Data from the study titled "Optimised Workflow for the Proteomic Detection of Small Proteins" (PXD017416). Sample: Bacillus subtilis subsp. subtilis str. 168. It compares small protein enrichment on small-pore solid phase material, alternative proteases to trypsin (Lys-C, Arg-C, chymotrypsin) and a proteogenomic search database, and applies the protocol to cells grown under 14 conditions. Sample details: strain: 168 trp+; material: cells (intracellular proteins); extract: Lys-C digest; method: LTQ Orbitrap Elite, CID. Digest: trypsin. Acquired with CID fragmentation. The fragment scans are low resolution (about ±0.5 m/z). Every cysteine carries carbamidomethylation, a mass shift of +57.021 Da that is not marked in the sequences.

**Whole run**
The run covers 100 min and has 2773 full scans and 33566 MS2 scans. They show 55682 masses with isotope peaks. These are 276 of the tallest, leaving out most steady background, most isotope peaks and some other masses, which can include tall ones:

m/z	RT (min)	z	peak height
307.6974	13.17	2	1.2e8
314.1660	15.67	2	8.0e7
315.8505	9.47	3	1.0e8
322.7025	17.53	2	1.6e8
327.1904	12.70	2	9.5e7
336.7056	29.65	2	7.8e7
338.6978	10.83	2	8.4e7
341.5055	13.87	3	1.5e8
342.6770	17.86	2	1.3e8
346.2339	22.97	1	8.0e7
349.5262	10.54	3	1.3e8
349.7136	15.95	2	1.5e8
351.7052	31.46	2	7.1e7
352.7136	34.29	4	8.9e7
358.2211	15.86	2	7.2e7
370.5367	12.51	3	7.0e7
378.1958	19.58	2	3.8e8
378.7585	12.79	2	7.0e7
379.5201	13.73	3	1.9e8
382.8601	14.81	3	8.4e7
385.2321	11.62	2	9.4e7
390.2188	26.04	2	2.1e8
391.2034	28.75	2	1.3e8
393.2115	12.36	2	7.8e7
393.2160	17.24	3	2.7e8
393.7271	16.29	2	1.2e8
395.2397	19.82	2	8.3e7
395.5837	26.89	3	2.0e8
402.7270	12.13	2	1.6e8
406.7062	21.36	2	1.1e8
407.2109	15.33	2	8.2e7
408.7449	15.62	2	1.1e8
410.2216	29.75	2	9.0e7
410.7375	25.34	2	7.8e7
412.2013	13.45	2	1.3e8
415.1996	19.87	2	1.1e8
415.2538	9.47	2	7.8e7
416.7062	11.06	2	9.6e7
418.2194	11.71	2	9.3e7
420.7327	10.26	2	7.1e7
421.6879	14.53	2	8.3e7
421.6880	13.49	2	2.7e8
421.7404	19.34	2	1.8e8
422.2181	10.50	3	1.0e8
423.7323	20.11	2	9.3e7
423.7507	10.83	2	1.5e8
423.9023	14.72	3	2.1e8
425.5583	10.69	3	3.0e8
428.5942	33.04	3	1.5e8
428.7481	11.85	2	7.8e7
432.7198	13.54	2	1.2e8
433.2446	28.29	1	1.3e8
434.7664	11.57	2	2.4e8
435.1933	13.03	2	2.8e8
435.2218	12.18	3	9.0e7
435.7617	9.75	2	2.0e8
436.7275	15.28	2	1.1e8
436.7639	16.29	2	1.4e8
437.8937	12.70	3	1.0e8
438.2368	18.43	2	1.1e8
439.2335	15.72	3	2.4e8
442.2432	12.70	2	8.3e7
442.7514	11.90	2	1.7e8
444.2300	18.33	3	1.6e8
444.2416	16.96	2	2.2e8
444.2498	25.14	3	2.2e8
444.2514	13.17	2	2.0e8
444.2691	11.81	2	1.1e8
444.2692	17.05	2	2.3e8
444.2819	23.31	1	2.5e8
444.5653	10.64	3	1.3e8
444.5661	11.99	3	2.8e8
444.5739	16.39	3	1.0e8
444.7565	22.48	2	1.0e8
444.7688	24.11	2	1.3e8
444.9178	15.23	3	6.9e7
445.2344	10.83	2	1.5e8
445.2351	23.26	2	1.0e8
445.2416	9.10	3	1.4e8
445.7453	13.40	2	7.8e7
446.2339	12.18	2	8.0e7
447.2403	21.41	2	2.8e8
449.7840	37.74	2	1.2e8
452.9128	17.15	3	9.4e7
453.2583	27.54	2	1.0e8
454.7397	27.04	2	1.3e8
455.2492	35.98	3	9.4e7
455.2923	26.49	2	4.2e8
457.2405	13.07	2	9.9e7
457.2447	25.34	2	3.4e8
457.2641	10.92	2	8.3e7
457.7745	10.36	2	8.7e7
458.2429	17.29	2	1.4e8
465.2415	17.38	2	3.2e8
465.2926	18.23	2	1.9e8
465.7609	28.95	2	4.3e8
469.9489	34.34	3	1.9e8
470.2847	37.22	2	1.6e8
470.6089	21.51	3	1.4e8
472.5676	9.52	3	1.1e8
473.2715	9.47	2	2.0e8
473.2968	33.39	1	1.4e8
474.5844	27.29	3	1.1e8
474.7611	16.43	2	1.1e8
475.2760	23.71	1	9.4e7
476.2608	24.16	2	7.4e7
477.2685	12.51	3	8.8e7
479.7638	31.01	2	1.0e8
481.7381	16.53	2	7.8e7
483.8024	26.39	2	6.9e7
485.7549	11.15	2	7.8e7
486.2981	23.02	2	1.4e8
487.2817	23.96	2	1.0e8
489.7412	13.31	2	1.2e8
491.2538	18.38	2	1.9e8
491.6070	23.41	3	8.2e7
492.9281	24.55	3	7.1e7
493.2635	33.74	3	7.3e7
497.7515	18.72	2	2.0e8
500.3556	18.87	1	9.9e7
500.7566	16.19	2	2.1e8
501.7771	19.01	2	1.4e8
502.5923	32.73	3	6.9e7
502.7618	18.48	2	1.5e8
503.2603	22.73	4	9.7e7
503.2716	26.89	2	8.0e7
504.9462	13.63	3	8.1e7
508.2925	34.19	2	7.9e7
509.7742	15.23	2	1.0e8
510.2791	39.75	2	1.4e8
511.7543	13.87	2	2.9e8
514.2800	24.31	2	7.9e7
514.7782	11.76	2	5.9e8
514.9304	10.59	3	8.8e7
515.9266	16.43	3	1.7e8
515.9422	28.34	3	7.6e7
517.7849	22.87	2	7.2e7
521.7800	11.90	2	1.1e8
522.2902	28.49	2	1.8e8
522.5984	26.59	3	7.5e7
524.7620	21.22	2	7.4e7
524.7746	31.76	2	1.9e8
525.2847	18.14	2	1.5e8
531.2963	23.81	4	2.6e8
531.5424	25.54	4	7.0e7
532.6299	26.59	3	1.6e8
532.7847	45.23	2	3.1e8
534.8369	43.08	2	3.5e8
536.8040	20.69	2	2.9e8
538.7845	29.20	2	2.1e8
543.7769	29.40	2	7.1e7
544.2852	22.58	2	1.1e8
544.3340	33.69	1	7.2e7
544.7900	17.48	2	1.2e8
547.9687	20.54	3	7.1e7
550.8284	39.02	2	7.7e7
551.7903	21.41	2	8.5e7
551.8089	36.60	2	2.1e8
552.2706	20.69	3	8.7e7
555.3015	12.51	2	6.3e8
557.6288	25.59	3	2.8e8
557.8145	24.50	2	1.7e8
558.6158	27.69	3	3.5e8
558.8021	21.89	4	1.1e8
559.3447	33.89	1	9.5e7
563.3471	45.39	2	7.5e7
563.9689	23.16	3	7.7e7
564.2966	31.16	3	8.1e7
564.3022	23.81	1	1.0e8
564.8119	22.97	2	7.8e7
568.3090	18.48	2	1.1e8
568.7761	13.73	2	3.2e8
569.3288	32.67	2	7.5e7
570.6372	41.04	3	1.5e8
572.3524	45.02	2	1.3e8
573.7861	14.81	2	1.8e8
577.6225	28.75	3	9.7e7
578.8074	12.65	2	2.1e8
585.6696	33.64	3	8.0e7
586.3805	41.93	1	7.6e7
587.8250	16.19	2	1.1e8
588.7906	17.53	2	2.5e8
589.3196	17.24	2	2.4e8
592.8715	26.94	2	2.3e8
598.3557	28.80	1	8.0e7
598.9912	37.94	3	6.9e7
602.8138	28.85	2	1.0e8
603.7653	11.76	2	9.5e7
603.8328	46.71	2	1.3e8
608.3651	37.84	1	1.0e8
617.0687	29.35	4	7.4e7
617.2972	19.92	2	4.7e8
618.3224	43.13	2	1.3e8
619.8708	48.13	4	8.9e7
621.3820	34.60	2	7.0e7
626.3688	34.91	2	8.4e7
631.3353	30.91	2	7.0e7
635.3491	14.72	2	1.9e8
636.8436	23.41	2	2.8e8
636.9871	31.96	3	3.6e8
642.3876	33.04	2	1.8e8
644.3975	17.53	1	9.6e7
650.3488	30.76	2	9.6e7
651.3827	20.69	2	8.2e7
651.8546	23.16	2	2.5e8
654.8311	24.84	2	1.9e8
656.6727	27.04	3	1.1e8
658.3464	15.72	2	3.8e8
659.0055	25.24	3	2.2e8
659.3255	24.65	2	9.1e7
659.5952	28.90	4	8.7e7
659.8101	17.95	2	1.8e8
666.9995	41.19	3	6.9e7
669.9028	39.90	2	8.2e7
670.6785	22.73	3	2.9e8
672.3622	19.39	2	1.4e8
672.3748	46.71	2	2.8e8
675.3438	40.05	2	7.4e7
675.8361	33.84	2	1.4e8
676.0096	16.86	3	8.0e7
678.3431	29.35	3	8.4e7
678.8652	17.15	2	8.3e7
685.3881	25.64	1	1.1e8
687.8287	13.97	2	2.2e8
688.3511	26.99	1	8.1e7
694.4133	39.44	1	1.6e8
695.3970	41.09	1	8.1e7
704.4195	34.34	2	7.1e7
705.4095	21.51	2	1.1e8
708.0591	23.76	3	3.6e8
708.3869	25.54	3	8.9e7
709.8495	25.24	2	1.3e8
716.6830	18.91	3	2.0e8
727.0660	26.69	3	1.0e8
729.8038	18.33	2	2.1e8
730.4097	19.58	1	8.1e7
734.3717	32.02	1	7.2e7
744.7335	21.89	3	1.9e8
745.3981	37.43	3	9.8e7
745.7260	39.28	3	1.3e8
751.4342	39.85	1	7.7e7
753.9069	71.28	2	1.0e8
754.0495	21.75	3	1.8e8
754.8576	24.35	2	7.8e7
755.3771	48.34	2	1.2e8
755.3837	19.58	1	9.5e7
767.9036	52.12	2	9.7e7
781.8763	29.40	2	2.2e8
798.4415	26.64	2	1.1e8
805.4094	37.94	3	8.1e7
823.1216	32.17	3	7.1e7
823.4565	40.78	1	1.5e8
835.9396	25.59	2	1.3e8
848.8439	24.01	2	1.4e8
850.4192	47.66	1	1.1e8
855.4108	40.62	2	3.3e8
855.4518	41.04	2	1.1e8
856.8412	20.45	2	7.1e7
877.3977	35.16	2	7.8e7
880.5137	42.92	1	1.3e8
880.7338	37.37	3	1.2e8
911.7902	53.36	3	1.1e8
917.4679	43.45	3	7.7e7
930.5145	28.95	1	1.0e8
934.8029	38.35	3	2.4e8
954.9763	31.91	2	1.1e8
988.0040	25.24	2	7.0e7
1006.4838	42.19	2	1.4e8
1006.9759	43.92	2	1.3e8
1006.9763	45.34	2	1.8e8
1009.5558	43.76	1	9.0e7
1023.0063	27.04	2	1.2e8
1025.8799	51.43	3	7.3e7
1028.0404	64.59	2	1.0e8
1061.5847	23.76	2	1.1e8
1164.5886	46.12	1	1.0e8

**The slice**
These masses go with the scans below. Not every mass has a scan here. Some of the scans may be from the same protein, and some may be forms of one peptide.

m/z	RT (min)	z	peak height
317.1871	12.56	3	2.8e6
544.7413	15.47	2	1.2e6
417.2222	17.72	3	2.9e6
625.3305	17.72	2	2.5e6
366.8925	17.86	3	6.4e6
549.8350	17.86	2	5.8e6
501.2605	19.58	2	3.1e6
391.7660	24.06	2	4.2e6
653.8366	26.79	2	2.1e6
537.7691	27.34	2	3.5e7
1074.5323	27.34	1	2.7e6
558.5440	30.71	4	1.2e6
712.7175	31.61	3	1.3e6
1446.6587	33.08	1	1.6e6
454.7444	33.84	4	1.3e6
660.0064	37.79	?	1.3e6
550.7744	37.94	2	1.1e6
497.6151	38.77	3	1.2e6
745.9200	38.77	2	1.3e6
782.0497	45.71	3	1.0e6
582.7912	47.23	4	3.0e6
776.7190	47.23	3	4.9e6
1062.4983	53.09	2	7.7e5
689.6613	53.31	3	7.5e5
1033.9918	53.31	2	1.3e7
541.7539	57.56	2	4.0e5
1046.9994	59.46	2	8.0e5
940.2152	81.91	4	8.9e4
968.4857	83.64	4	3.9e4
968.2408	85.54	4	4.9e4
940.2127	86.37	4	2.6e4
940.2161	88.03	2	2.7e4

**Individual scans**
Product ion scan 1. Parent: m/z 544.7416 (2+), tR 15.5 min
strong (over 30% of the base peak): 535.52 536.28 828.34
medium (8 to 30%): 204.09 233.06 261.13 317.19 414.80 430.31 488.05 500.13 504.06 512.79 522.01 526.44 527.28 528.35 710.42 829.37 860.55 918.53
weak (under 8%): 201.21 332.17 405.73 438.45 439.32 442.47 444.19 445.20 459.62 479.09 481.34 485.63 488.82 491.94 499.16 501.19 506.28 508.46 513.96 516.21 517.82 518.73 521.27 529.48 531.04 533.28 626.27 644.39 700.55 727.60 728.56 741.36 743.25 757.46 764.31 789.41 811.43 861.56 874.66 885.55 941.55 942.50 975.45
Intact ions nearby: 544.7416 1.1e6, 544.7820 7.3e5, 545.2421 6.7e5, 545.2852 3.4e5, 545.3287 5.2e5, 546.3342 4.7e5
Ion assignments:
204.09	y(2)
233.06	a(2)
261.13	b(2)
332.17	y(3)
414.80	y(7)^2+
445.20	b(4)-H2O
488.05	y(8)^2+
535.52	precursor-H2O^2+
626.27	y(5)
741.36	y(6)
757.46	b(6)
828.34	y(7)
829.37	y(7) isotope
942.50	b(8)
975.45	y(8)
Rank 1: IFSDM[Oxidation]M[Oxidation]QGK (confidence 0.99)
From: Zinc-dependent sulfurtransferase SufU (sufU, O32163)

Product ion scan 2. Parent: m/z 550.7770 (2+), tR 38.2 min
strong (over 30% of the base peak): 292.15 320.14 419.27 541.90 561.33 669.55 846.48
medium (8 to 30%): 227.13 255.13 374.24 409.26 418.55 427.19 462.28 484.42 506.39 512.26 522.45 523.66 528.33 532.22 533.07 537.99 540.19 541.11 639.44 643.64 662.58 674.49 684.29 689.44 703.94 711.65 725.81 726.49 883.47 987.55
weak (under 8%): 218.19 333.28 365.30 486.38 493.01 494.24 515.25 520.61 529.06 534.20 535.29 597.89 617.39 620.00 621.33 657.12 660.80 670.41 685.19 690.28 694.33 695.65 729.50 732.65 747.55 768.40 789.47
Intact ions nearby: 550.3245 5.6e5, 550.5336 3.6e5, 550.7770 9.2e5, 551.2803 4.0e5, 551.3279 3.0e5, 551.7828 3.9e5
Ion assignments: -
Rank 1: no peptide assigned

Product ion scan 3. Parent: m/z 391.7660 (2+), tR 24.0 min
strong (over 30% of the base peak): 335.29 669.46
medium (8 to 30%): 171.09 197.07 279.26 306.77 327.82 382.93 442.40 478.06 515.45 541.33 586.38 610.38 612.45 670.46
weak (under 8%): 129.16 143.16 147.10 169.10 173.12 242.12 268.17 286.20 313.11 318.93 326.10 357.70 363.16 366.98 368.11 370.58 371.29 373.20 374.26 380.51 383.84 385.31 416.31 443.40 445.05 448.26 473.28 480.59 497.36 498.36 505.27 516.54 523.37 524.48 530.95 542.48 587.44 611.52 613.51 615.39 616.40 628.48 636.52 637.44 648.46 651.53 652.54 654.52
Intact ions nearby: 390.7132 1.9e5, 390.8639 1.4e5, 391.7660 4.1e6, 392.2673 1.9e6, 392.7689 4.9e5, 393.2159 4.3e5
Ion assignments: -
Rank 1: unassigned

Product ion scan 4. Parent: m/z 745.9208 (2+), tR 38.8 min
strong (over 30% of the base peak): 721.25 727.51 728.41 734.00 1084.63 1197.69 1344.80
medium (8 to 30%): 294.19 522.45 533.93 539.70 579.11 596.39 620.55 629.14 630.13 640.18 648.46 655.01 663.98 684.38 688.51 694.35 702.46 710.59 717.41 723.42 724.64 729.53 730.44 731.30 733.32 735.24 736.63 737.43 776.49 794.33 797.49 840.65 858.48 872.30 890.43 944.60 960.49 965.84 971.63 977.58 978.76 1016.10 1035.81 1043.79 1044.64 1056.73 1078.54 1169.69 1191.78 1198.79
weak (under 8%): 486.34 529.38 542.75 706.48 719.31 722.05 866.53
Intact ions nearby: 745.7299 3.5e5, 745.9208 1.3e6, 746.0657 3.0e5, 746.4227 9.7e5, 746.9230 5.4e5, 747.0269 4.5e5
Ion assignments:
294.19	y(2)
486.34	b(9)^2+
542.75	b(10)^2+
684.38	b(6)
694.35	y(6)
717.41	y(12)^2+
797.49	b(7)
866.53	b(8)-H2O
971.63	b(9)
1084.63	b(10)
1169.69	a(11)
1197.69	b(11)
1198.79	b(11) isotope
1344.80	b(12)
Rank 1: GRLNNEISSLIFK (confidence 0.98)
From: Phosphoribosylaminoimidazole-succinocarboxamide synthase (purC, P12046)

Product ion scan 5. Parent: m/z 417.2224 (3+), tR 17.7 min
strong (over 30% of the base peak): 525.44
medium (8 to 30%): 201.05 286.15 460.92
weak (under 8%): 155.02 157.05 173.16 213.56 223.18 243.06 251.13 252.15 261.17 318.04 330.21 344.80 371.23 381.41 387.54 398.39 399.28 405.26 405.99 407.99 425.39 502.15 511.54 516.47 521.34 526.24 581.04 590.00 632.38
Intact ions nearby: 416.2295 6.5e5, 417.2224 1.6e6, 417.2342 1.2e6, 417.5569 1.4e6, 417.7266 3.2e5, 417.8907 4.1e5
Ion assignments:
173.16	a(2)
201.05	b(2)
261.17	y(4)^2+
286.15	y(2)-NH3
425.39	y(8)^2+
460.92	y(9)^2+
525.44	y(10)^2+
590.00	y(11)^2+
Rank 1: AEEAGSAIAFRK (confidence 0.99)
From: Arginine-binding extracellular protein ArtP (artP, P54535)

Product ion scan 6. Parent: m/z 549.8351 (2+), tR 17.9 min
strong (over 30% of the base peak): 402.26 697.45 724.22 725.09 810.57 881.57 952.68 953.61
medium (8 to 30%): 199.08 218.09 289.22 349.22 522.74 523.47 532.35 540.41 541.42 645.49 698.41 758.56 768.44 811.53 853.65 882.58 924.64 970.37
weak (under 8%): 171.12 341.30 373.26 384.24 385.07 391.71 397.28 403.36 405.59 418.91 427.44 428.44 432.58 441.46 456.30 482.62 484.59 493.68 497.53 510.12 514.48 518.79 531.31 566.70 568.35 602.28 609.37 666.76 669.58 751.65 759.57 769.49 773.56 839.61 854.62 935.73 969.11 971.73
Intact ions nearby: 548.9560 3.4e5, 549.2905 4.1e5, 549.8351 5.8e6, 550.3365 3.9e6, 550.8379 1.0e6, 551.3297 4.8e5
Ion assignments:
218.09	y(2)
289.22	y(3)
341.30	b(3)
349.22	b(6)^2+
384.24	y(4)-H2O
402.26	y(4)
403.36	y(4) isotope
531.31	y(5)
540.41	a(5)
568.35	b(5)
645.49	y(6)
697.45	b(6)
698.41	b(6) isotope
758.56	y(7)
759.57	y(7) isotope
810.57	b(7)
811.53	b(7) isotope
881.57	b(8)
882.58	b(8) isotope
924.64	a(9)
952.68	b(9)
953.61	b(9) isotope
Rank 1: IARINELAAK (confidence 0.99)
From: UPF0291 protein YnzC (ynzC, O31818)

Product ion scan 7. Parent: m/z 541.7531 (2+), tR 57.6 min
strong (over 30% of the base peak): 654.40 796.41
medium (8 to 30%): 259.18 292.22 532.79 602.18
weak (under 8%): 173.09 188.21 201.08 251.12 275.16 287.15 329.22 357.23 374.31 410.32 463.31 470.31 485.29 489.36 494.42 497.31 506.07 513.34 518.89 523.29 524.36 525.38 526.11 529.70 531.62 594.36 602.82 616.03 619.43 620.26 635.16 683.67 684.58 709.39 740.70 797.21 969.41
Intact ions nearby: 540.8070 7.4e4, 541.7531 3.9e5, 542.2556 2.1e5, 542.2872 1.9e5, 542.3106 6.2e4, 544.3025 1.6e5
Ion assignments: -
Rank 1: no confident match

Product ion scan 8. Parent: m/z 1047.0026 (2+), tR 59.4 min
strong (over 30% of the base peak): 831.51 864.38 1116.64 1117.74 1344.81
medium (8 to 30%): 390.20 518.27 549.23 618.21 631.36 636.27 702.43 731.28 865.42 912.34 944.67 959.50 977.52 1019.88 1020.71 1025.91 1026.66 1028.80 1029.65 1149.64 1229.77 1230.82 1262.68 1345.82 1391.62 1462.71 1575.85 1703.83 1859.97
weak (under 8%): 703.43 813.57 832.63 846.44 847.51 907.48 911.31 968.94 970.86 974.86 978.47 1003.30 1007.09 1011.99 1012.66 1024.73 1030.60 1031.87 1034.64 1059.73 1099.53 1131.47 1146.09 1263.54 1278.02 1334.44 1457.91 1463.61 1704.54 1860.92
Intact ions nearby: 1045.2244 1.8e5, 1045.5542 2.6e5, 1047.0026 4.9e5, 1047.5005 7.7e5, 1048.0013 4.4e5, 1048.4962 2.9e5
Ion assignments:
390.20	y(4)
518.27	y(5)
549.23	b(4)
618.21	b(5)-H2O
631.36	y(6)
636.27	b(5)
702.43	y(7)
703.43	y(7) isotope
731.28	b(6)-H2O
813.57	y(8)-H2O
831.51	y(8)
832.63	y(8) isotope
846.44	b(7)-H2O
864.38	b(7)
865.42	b(7) isotope
944.67	y(9)
959.50	b(8)-H2O
977.52	b(8)
978.47	b(8) isotope
1034.64	b(9)
1059.73	y(10)
1099.53	y(11)-NH3
1116.64	y(11)
1117.74	y(11) isotope
1131.47	b(10)-H2O
1149.64	b(10)
1229.77	y(12)
1230.82	y(12) isotope
1262.68	b(11)
1263.54	b(11) isotope
1344.81	y(13)
1345.82	y(13) isotope
1391.62	b(12)
1457.91	y(14)
1462.71	b(13)
1463.61	b(13) isotope
1575.85	b(14)
1703.83	b(15)
1859.97	b(17)
1860.92	b(17) isotope
Rank 1: [Delta:H(2)C(2)]-EYDDSIDLGDIEALQGVSK (confidence 0.85)
From: Zinc-dependent sulfurtransferase SufU (sufU, O32163)

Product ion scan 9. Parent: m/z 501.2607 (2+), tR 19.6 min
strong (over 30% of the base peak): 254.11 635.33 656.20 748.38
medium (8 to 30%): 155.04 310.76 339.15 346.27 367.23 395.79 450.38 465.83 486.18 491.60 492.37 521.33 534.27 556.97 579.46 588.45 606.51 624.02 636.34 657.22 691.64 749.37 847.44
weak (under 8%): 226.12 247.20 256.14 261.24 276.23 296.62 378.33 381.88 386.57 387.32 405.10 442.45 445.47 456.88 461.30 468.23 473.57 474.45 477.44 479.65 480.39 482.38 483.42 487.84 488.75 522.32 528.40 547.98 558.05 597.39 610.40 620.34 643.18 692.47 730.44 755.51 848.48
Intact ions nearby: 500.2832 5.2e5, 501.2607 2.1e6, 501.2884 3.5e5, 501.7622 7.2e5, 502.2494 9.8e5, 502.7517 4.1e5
Ion assignments:
155.04	b(2)
226.12	a(3)
254.11	b(3)
276.23	y(2)
367.23	b(4)
405.10	y(3)
468.23	b(5)
492.37	precursor-H2O^2+
534.27	y(4)
597.39	b(6)
635.33	y(5)
636.34	y(5) isotope
730.44	y(6)-H2O
748.38	y(6)
749.37	y(6) isotope
847.44	y(7)
848.48	y(7) isotope
Rank 1: [Delta:H(2)C(2)]-AGVITEEEK (confidence 0.80)
From: UPF0291 protein YnzC (ynzC, O31818), if the peptide is right

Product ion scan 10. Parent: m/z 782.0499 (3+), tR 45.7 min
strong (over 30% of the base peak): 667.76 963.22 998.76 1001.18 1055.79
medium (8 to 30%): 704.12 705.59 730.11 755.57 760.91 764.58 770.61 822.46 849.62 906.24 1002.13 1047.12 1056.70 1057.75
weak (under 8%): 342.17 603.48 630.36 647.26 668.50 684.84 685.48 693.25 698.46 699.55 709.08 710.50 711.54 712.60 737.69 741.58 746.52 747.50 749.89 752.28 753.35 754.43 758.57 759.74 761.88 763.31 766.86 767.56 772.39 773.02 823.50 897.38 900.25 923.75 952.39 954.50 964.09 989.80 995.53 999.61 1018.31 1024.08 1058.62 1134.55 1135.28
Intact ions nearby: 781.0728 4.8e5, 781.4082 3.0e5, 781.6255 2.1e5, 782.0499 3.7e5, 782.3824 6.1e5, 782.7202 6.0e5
Ion assignments:
603.48	y(9)^2+
647.26	b(6)
684.84	y(10)^2+
704.12	y(17)^3+ or b(12)-NH3^2+
712.60	b(12)^2+
741.58	y(11)^2+
822.46	y(6)
823.50	y(6) isotope
849.62	y(13)^2+
906.24	y(14)^2+
963.22	y(15)^2+
998.76	y(16)^2+
1055.79	y(17)^2+
Rank 1: SFNANLDTLYRQVIM[Oxidation]DHYK (confidence 0.99)
From: Zinc-dependent sulfurtransferase SufU (sufU, O32163)

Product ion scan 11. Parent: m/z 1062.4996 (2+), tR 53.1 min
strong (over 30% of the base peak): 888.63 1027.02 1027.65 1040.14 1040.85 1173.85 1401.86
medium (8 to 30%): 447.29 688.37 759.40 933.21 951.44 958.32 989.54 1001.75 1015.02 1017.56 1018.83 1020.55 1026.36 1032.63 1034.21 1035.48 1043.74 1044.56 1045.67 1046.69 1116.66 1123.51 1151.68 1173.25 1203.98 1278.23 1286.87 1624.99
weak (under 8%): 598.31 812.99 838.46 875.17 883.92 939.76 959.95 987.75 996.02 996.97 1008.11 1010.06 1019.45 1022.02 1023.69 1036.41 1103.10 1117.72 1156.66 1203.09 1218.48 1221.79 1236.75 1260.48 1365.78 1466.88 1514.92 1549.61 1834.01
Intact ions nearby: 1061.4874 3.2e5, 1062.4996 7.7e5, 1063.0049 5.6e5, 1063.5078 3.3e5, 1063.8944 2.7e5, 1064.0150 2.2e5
Ion assignments: -
Rank 1: unidentified

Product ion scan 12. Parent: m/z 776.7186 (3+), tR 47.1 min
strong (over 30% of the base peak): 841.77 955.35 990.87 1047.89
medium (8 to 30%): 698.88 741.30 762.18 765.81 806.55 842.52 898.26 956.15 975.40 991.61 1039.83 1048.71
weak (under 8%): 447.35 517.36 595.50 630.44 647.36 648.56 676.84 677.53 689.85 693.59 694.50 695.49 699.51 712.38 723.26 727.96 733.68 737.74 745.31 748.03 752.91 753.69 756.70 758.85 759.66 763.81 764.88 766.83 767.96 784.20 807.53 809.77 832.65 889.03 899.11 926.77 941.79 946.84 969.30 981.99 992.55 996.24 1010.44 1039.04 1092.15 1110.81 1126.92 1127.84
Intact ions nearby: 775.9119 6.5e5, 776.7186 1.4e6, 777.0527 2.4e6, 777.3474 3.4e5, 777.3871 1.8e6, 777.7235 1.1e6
Compared with scan 10, this peptide measures about 15.99 Da lighter. The peaks in common include scan 10's b(6). Shifted by that mass, divided by the ion's charge: scan 10's y(6) to 806.55, y(9)^2+ to 595.50, y(11)^2+ to 733.68, y(13)^2+ to 841.77, y(14)^2+ to 898.26.
Ion assignments:
447.35	y(3)
595.50	y(9)^2+
647.36	b(6)
698.88	y(17)^3+
733.68	y(11)^2+
762.18	b(13)^2+
784.20	y(12)^2+
806.55	y(6)
807.53	y(6) isotope
841.77	y(13)^2+
898.26	y(14)^2+
955.35	y(15)^2+
990.87	y(16)^2+
1047.89	y(17)^2+
Rank 1: SFNANLDTLYRQVIMDHYK (confidence 0.99)
From: Zinc-dependent sulfurtransferase SufU (sufU, O32163)

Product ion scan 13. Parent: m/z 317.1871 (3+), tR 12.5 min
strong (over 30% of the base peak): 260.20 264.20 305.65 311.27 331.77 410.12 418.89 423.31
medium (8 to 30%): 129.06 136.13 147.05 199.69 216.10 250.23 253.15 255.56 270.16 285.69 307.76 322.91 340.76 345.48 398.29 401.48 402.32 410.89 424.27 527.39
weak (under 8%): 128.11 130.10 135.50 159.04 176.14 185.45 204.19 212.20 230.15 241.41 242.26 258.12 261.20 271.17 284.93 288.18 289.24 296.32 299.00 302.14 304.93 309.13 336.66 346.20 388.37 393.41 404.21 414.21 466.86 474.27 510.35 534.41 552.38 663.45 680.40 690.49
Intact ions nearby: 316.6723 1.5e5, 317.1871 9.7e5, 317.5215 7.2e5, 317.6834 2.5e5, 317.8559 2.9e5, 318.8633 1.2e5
Ion assignments:
129.06	y(1)-H2O
136.13	imm(Y)
147.05	y(1)
199.69	b(3)^2+
253.15	b(2)-NH3
260.20	y(2)
264.20	b(4)^2+
270.16	b(2)
311.27	precursor-H2O^3+
340.76	y(5)^2+
398.29	b(3)
418.89	y(6)^2+
423.31	y(3)
424.27	y(3) isotope
527.39	b(4)
552.38	y(4)
680.40	y(5)
690.49	b(5)
Rank 1: LRQEYLK (confidence 0.99)
From: UPF0291 protein YnzC (ynzC, O31818)

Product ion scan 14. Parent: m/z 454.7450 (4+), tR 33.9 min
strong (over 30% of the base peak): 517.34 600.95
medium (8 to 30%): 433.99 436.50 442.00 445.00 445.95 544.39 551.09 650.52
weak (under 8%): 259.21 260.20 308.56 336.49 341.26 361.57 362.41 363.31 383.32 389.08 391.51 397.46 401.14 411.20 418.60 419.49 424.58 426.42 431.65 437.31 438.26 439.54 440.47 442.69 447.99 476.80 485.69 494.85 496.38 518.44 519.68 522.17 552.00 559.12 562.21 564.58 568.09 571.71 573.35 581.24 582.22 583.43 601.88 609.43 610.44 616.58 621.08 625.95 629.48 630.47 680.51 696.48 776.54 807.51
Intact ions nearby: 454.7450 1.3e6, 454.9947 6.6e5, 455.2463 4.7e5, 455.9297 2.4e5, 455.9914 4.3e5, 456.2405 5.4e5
Ion assignments:
260.20	y(2)
433.99	b(11)^3+ or b(7)-H2O^2+
517.34	y(4)
518.44	y(4) isotope
544.39	b(9)^2+
600.95	y(10)^2+ or b(10)^2+
650.52	b(11)^2+
Rank 1: TEDRNRISDLVQEIK (confidence 0.90)
From: Arginine-binding extracellular protein ArtP (artP, P54535)

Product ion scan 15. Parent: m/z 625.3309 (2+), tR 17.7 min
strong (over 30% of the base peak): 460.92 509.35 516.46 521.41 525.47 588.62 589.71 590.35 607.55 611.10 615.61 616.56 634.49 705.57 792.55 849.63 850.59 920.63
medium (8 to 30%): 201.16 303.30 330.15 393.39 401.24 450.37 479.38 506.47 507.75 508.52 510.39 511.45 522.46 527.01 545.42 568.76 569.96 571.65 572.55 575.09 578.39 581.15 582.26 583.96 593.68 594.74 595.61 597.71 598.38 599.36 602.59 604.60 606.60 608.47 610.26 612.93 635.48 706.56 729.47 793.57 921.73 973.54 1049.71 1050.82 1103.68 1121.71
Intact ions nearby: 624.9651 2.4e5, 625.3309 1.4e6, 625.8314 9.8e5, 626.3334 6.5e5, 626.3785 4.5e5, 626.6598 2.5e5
Same neutral mass as scan 5, in a different charge state and at about the same time. Shared peaks include that scan's b(2), y(9)^2+ and y(10)^2+.
Ion assignments:
201.16	b(2)
303.30	y(2)
330.15	b(3)
401.24	b(4)
450.37	y(3)
460.92	y(9)^2+
521.41	y(4)
522.46	y(4) isotope
525.47	y(10)^2+
545.42	b(6)
598.38	b(7)-H2O
599.36	b(7)-H2O isotope
616.56	precursor-H2O^2+
634.49	y(5)
635.48	y(5) isotope
705.57	y(6)
706.56	y(6) isotope
729.47	b(8)
792.55	y(7)
793.57	y(7) isotope
849.63	y(8)
850.59	y(8) isotope
920.63	y(9)
921.73	y(9) isotope
1049.71	y(10)
1050.82	y(10) isotope
1103.68	b(11)
Rank 1: AEEAGSAIAFRK (confidence 0.99)
From: Arginine-binding extracellular protein ArtP (artP, P54535)

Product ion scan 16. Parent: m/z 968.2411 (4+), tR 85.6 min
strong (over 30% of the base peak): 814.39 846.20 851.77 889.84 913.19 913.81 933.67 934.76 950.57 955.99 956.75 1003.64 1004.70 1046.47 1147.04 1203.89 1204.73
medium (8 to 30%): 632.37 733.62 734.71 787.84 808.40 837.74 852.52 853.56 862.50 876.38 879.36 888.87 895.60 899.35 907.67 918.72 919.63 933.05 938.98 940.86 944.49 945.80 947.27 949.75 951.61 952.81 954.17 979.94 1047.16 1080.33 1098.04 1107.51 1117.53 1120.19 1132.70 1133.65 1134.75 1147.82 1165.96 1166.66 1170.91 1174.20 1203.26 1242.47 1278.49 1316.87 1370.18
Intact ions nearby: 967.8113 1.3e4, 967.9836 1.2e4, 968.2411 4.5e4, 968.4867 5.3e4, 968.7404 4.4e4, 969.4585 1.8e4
Ion assignments:
632.37	y(6)
733.62	y(7)
814.39	b(23)^3+
862.50	y(8)
933.67	y(9)
934.76	y(9) isotope
1003.64	b(29)^3+
1004.70	y(10)
1046.47	b(30)^3+
1132.70	y(11)
1133.65	y(11) isotope
1203.89	y(12) or b(12)
1316.87	y(13)
Rank 1: KDGQTEMVAVSGGFVEVRPDHVTILAQAAETAEGIDK isolated at M+1 (confidence 0.90)
From: ATP synthase epsilon chain (atpC, P37812)

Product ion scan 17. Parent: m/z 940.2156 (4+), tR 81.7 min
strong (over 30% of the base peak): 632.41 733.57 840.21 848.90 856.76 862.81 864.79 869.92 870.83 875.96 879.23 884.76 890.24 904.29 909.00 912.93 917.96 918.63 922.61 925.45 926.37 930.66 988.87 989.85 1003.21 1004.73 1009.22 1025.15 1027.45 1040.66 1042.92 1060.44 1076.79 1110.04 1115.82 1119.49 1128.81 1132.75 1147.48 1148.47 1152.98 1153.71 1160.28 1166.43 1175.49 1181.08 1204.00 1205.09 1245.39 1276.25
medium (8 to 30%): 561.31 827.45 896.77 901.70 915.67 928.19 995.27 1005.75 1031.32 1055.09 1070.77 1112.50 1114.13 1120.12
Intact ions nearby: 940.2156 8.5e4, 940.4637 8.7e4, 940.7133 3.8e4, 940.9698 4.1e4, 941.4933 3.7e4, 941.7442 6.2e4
Ion assignments:
561.31	y(5)
632.41	y(6)
733.57	y(7)
862.81	y(8)
915.67	y(9)-H2O
1004.73	y(10)
1005.75	y(10) isotope
1132.75	y(11)
1204.00	y(12)
1205.09	y(12) isotope
Rank 1: DGQTEM[Oxidation]VAVSGGFVEVRPDHVTILAQAAETAEGIDK isolated at M+1 (confidence 0.40)
From: ATP synthase epsilon chain (atpC, P37812), if the peptide is right

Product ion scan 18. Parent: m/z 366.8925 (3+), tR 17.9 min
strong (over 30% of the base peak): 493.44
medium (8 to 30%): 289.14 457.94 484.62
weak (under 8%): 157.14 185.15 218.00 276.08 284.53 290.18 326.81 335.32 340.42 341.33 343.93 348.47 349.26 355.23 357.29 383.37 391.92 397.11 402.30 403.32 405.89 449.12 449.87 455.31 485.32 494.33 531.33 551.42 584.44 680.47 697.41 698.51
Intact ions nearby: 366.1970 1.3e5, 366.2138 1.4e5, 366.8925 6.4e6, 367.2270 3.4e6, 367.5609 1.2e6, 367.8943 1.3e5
Same neutral mass as scan 6, in a different charge state and at about the same time. Shared peaks include that scan's b(6), b(6)^2+, y(3), y(4) and y(5).
Ion assignments:
157.14	a(2)
289.14	y(3)
349.26	b(6)^2+
402.30	y(4)
403.32	y(4) isotope
405.89	b(7)^2+
457.94	y(8)^2+
484.62	y(9)-H2O^2+ or y(9)-NH3^2+
493.44	y(9)^2+
531.33	y(5)
697.41	b(6)
698.51	b(6) isotope
Rank 1: IARINELAAK (confidence 0.99)
From: UPF0291 protein YnzC (ynzC, O31818)

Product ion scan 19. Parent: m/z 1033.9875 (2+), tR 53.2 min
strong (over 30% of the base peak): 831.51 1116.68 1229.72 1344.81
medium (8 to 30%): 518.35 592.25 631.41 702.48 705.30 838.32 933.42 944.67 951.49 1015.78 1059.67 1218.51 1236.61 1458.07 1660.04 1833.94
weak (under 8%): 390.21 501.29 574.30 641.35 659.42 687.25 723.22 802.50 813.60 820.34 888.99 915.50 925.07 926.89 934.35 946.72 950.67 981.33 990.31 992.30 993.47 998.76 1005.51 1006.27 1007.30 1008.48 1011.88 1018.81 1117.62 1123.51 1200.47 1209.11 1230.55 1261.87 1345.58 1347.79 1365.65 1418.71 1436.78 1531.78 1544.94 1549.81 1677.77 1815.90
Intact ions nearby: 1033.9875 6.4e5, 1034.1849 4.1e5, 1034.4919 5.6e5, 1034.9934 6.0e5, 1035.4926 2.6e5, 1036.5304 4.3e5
Compared with scan 8, the neutral mass is about 26.03 Da lighter. Shared peaks include that scan's y(7), y(8), y(9), y(10), y(11), y(12), y(13) and y(14). Shifted by that mass: that scan's b(7) to 838.32, b(8) to 951.49, b(9) to 1008.48, b(10) to 1123.51, b(11) to 1236.61.
Ion assignments:
390.21	b(3)-H2O
501.29	y(5)-NH3
518.35	y(5)
592.25	b(5)-H2O
631.41	y(6)
702.48	y(7)
705.30	b(6)-H2O
813.60	y(8)-H2O
820.34	b(7)-H2O
831.51	y(8)
838.32	b(7)
933.42	b(8)-H2O
934.35	b(8)-H2O isotope
944.67	y(9)
951.49	b(8)
1008.48	b(9)
1059.67	y(10)
1116.68	y(11)
1117.62	y(11) isotope
1123.51	b(10)
1218.51	b(11)-H2O
1229.72	y(12)
1230.55	y(12) isotope
1236.61	b(11)
1344.81	y(13)
1347.79	b(12)-H2O
1365.65	b(12)
1418.71	b(13)-H2O
1436.78	b(13)
1458.07	y(14)
1531.78	b(14)-H2O
1544.94	y(15)
1549.81	b(14)
1660.04	y(16)
1677.77	b(15)
1815.90	b(17)-H2O
1833.94	b(17)
Rank 1: EYDDSIDLGDIEALQGVSK (confidence 0.99)
From: Zinc-dependent sulfurtransferase SufU (sufU, O32163)

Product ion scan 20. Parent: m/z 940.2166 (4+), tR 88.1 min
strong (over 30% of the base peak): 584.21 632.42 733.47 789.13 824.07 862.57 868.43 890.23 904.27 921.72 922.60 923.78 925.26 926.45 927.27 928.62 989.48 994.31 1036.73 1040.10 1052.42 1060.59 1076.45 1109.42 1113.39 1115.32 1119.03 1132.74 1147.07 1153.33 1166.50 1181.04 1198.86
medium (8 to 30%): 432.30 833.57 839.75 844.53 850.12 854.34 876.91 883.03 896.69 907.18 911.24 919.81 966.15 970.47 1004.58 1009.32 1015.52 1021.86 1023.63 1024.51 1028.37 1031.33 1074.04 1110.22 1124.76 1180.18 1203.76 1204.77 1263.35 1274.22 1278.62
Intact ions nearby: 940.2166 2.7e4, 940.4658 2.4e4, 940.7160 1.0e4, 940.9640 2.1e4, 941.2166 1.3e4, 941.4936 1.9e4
Ion assignments:
432.30	y(4)
632.42	y(6)
733.47	y(7)
844.53	y(8)-H2O
862.57	y(8)
890.23	b(17)^2+
966.15	b(28)^3+
1004.58	y(10)
1076.45	y(31)^3+
1132.74	y(11)
1153.33	y(33)^3+
1203.76	y(12)
1278.62	b(13)-NH3
Rank 1: DGQTEM[Oxidation]VAVSGGFVEVRPDHVTILAQAAETAEGIDK isolated at M+1 (confidence 0.80)
From: ATP synthase epsilon chain (atpC, P37812), if the peptide is right

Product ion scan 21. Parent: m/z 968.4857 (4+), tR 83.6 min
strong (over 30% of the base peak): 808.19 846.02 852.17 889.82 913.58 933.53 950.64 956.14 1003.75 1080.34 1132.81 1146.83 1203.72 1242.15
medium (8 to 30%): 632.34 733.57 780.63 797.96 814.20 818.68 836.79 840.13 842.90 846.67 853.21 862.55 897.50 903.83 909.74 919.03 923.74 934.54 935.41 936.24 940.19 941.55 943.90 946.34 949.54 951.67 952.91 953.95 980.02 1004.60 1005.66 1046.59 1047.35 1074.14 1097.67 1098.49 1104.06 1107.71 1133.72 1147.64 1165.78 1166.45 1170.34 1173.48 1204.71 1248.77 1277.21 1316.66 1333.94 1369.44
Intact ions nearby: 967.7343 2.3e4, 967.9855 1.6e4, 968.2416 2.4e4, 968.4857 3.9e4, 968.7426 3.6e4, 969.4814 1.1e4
Ion assignments:
632.34	y(6)
733.57	y(7)
852.17	b(24)^3+
862.55	y(8)
889.82	y(25)^3+ or b(25)^3+
913.58	b(26)^3+
933.53	y(9)
934.54	y(9) isotope
941.55	y(18)^2+
1003.75	b(29)^3+
1004.60	y(10)
1005.66	y(10) isotope
1080.34	b(31)^3+
1132.81	y(11)
1133.72	y(11) isotope
1203.72	y(12)
1316.66	y(13)
1333.94	y(25)^2+
Rank 1: KDGQ[Deamidated]TEMVAVSGGFVEVRPDHVTILAQAAETAEGIDK isolated at M+1 (confidence 0.55); alternatively KDGQTEMVAVSGGFVEVRPDHVTILAQ[Deamidated]AAETAEGIDK isolated at M+1 (confidence 0.30)
From: ATP synthase epsilon chain (atpC, P37812)

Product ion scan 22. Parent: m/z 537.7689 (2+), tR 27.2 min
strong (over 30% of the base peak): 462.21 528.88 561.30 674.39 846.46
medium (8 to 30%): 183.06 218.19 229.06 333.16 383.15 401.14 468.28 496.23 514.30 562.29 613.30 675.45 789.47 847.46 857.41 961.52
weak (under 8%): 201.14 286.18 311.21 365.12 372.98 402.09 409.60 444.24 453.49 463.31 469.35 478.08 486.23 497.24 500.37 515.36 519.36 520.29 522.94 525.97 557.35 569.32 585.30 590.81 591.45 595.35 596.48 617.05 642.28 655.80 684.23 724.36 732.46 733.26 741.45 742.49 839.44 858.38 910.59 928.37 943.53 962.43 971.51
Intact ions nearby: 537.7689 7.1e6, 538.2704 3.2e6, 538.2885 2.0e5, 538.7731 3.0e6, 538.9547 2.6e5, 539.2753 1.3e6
Ion assignments:
218.19	y(2)
229.06	b(2)
286.18	b(3)
333.16	y(3)
383.15	b(4)-H2O
401.14	b(4)
402.09	b(4) isotope
444.24	y(4)-H2O
462.21	y(4)
463.31	y(4) isotope
486.23	a(5)
496.23	b(5)-H2O
497.24	b(5)-H2O isotope
514.30	b(5)
515.36	b(5) isotope
528.88	precursor-H2O^2+
561.30	y(5)
562.29	y(5) isotope
585.30	a(6)
595.35	b(6)-H2O
596.48	b(6)-H2O isotope
613.30	b(6)
674.39	y(6)
675.45	y(6) isotope
724.36	b(7)-H2O
742.49	b(7)
789.47	y(7)
839.44	b(8)-H2O
846.46	y(8)
847.46	y(8) isotope
857.41	b(8)
858.38	b(8) isotope
928.37	b(9)
943.53	y(9)-H2O
961.52	y(9)
962.43	y(9) isotope
Rank 1: LDGDIVEDAK (confidence 0.99)
From: Zinc-dependent sulfurtransferase SufU (sufU, O32163)

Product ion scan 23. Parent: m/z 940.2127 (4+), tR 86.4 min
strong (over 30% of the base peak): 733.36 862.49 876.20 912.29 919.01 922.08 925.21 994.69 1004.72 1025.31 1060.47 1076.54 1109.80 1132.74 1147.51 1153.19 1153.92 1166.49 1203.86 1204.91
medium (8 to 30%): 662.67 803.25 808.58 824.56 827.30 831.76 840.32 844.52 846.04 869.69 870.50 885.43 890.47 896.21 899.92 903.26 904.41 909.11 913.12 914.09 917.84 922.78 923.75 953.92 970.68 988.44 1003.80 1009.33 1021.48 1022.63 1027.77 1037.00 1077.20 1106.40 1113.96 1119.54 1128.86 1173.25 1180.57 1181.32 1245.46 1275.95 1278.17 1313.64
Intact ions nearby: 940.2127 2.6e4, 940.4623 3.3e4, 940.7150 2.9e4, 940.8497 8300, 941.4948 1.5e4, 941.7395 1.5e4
Ion assignments:
733.36	y(7)
844.52	y(8)-H2O
862.49	y(8)
919.01	b(26)^3+
1004.72	y(10)
1076.54	y(31)^3+
1109.80	b(32)^3+
1132.74	y(11)
1153.19	y(33)^3+
1166.49	b(34)^3+
1203.86	y(12)
1204.91	y(12) isotope
Rank 1: DGQ[Deamidated]TEM[Oxidation]VAVSGGFVEVRPDHVTILAQAAETAEGIDK (confidence 0.35); alternatively DGQTEM[Oxidation]VAVSGGFVEVRPDHVTILAQAAETAEGIDK isolated at M+1 (confidence 0.25); alternatively DGQTEM[Oxidation]VAVSGGFVEVR[Deamidated]PDHVTILAQAAETAEGIDK (confidence 0.05)
From: ATP synthase epsilon chain (atpC, P37812), if the peptide is right

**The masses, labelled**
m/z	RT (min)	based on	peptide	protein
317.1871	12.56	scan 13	LRQEYLK	ynzC
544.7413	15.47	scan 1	IFSDM[Oxidation]M[Oxidation]QGK	sufU
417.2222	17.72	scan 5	AEEAGSAIAFRK	artP
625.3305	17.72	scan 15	AEEAGSAIAFRK	artP
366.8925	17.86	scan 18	IARINELAAK	ynzC
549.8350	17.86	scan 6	IARINELAAK	ynzC
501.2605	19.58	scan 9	[Delta:H(2)C(2)]-AGVITEEEK (uncertain)	ynzC, if the peptide is right
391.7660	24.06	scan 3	unknown	-
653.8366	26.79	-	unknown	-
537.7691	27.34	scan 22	LDGDIVEDAK	sufU
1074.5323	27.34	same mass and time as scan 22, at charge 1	LDGDIVEDAK	sufU
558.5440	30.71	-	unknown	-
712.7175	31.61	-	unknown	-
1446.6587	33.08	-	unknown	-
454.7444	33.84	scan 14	TEDRNRISDLVQEIK	artP
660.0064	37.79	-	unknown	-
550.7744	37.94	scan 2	unknown	-
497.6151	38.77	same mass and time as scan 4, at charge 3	GRLNNEISSLIFK	purC
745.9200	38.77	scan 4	GRLNNEISSLIFK	purC
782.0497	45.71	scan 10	SFNANLDTLYRQVIM[Oxidation]DHYK	sufU
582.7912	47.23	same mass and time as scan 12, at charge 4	SFNANLDTLYRQVIMDHYK	sufU
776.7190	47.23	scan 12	SFNANLDTLYRQVIMDHYK	sufU
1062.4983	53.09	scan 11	unknown	-
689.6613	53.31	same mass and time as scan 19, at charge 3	EYDDSIDLGDIEALQGVSK	sufU
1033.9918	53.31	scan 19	EYDDSIDLGDIEALQGVSK	sufU
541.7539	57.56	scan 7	unknown	-
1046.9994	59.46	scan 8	[Delta:H(2)C(2)]-EYDDSIDLGDIEALQGVSK	sufU
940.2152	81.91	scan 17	DGQTEM[Oxidation]VAVSGGFVEVRPDHVTILAQAAETAEGIDK isolated at M+1 (only a guess)	atpC, if the peptide is right
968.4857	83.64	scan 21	KDGQ[Deamidated]TEMVAVSGGFVEVRPDHVTILAQAAETAEGIDK isolated at M+1 (uncertain)	atpC
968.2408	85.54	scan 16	KDGQTEMVAVSGGFVEVRPDHVTILAQAAETAEGIDK isolated at M+1	atpC
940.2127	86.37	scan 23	DGQ[Deamidated]TEM[Oxidation]VAVSGGFVEVRPDHVTILAQAAETAEGIDK (only a guess)	atpC, if the peptide is right
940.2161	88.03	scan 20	DGQTEM[Oxidation]VAVSGGFVEVRPDHVTILAQAAETAEGIDK isolated at M+1 (uncertain)	atpC, if the peptide is right

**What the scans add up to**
- Scans 1, 8, 10, 12, 19 and 22: 4 peptides of Zinc-dependent sulfurtransferase SufU (sufU, O32163). These scans cover residues 2-20, 51-60 and 94-121 of its 147 residues.
- Scans 5, 14 and 15: 2 peptides of Arginine-binding extracellular protein ArtP (artP, P54535). These scans cover residues 163-177 and 211-222 of its 255 residues.
- Scans 6, 13 and 18: 2 peptides of UPF0291 protein YnzC (ynzC, O31818). These scans cover residues 7-16 and 33-39 of its 77 residues. Scan 9 may belong here too.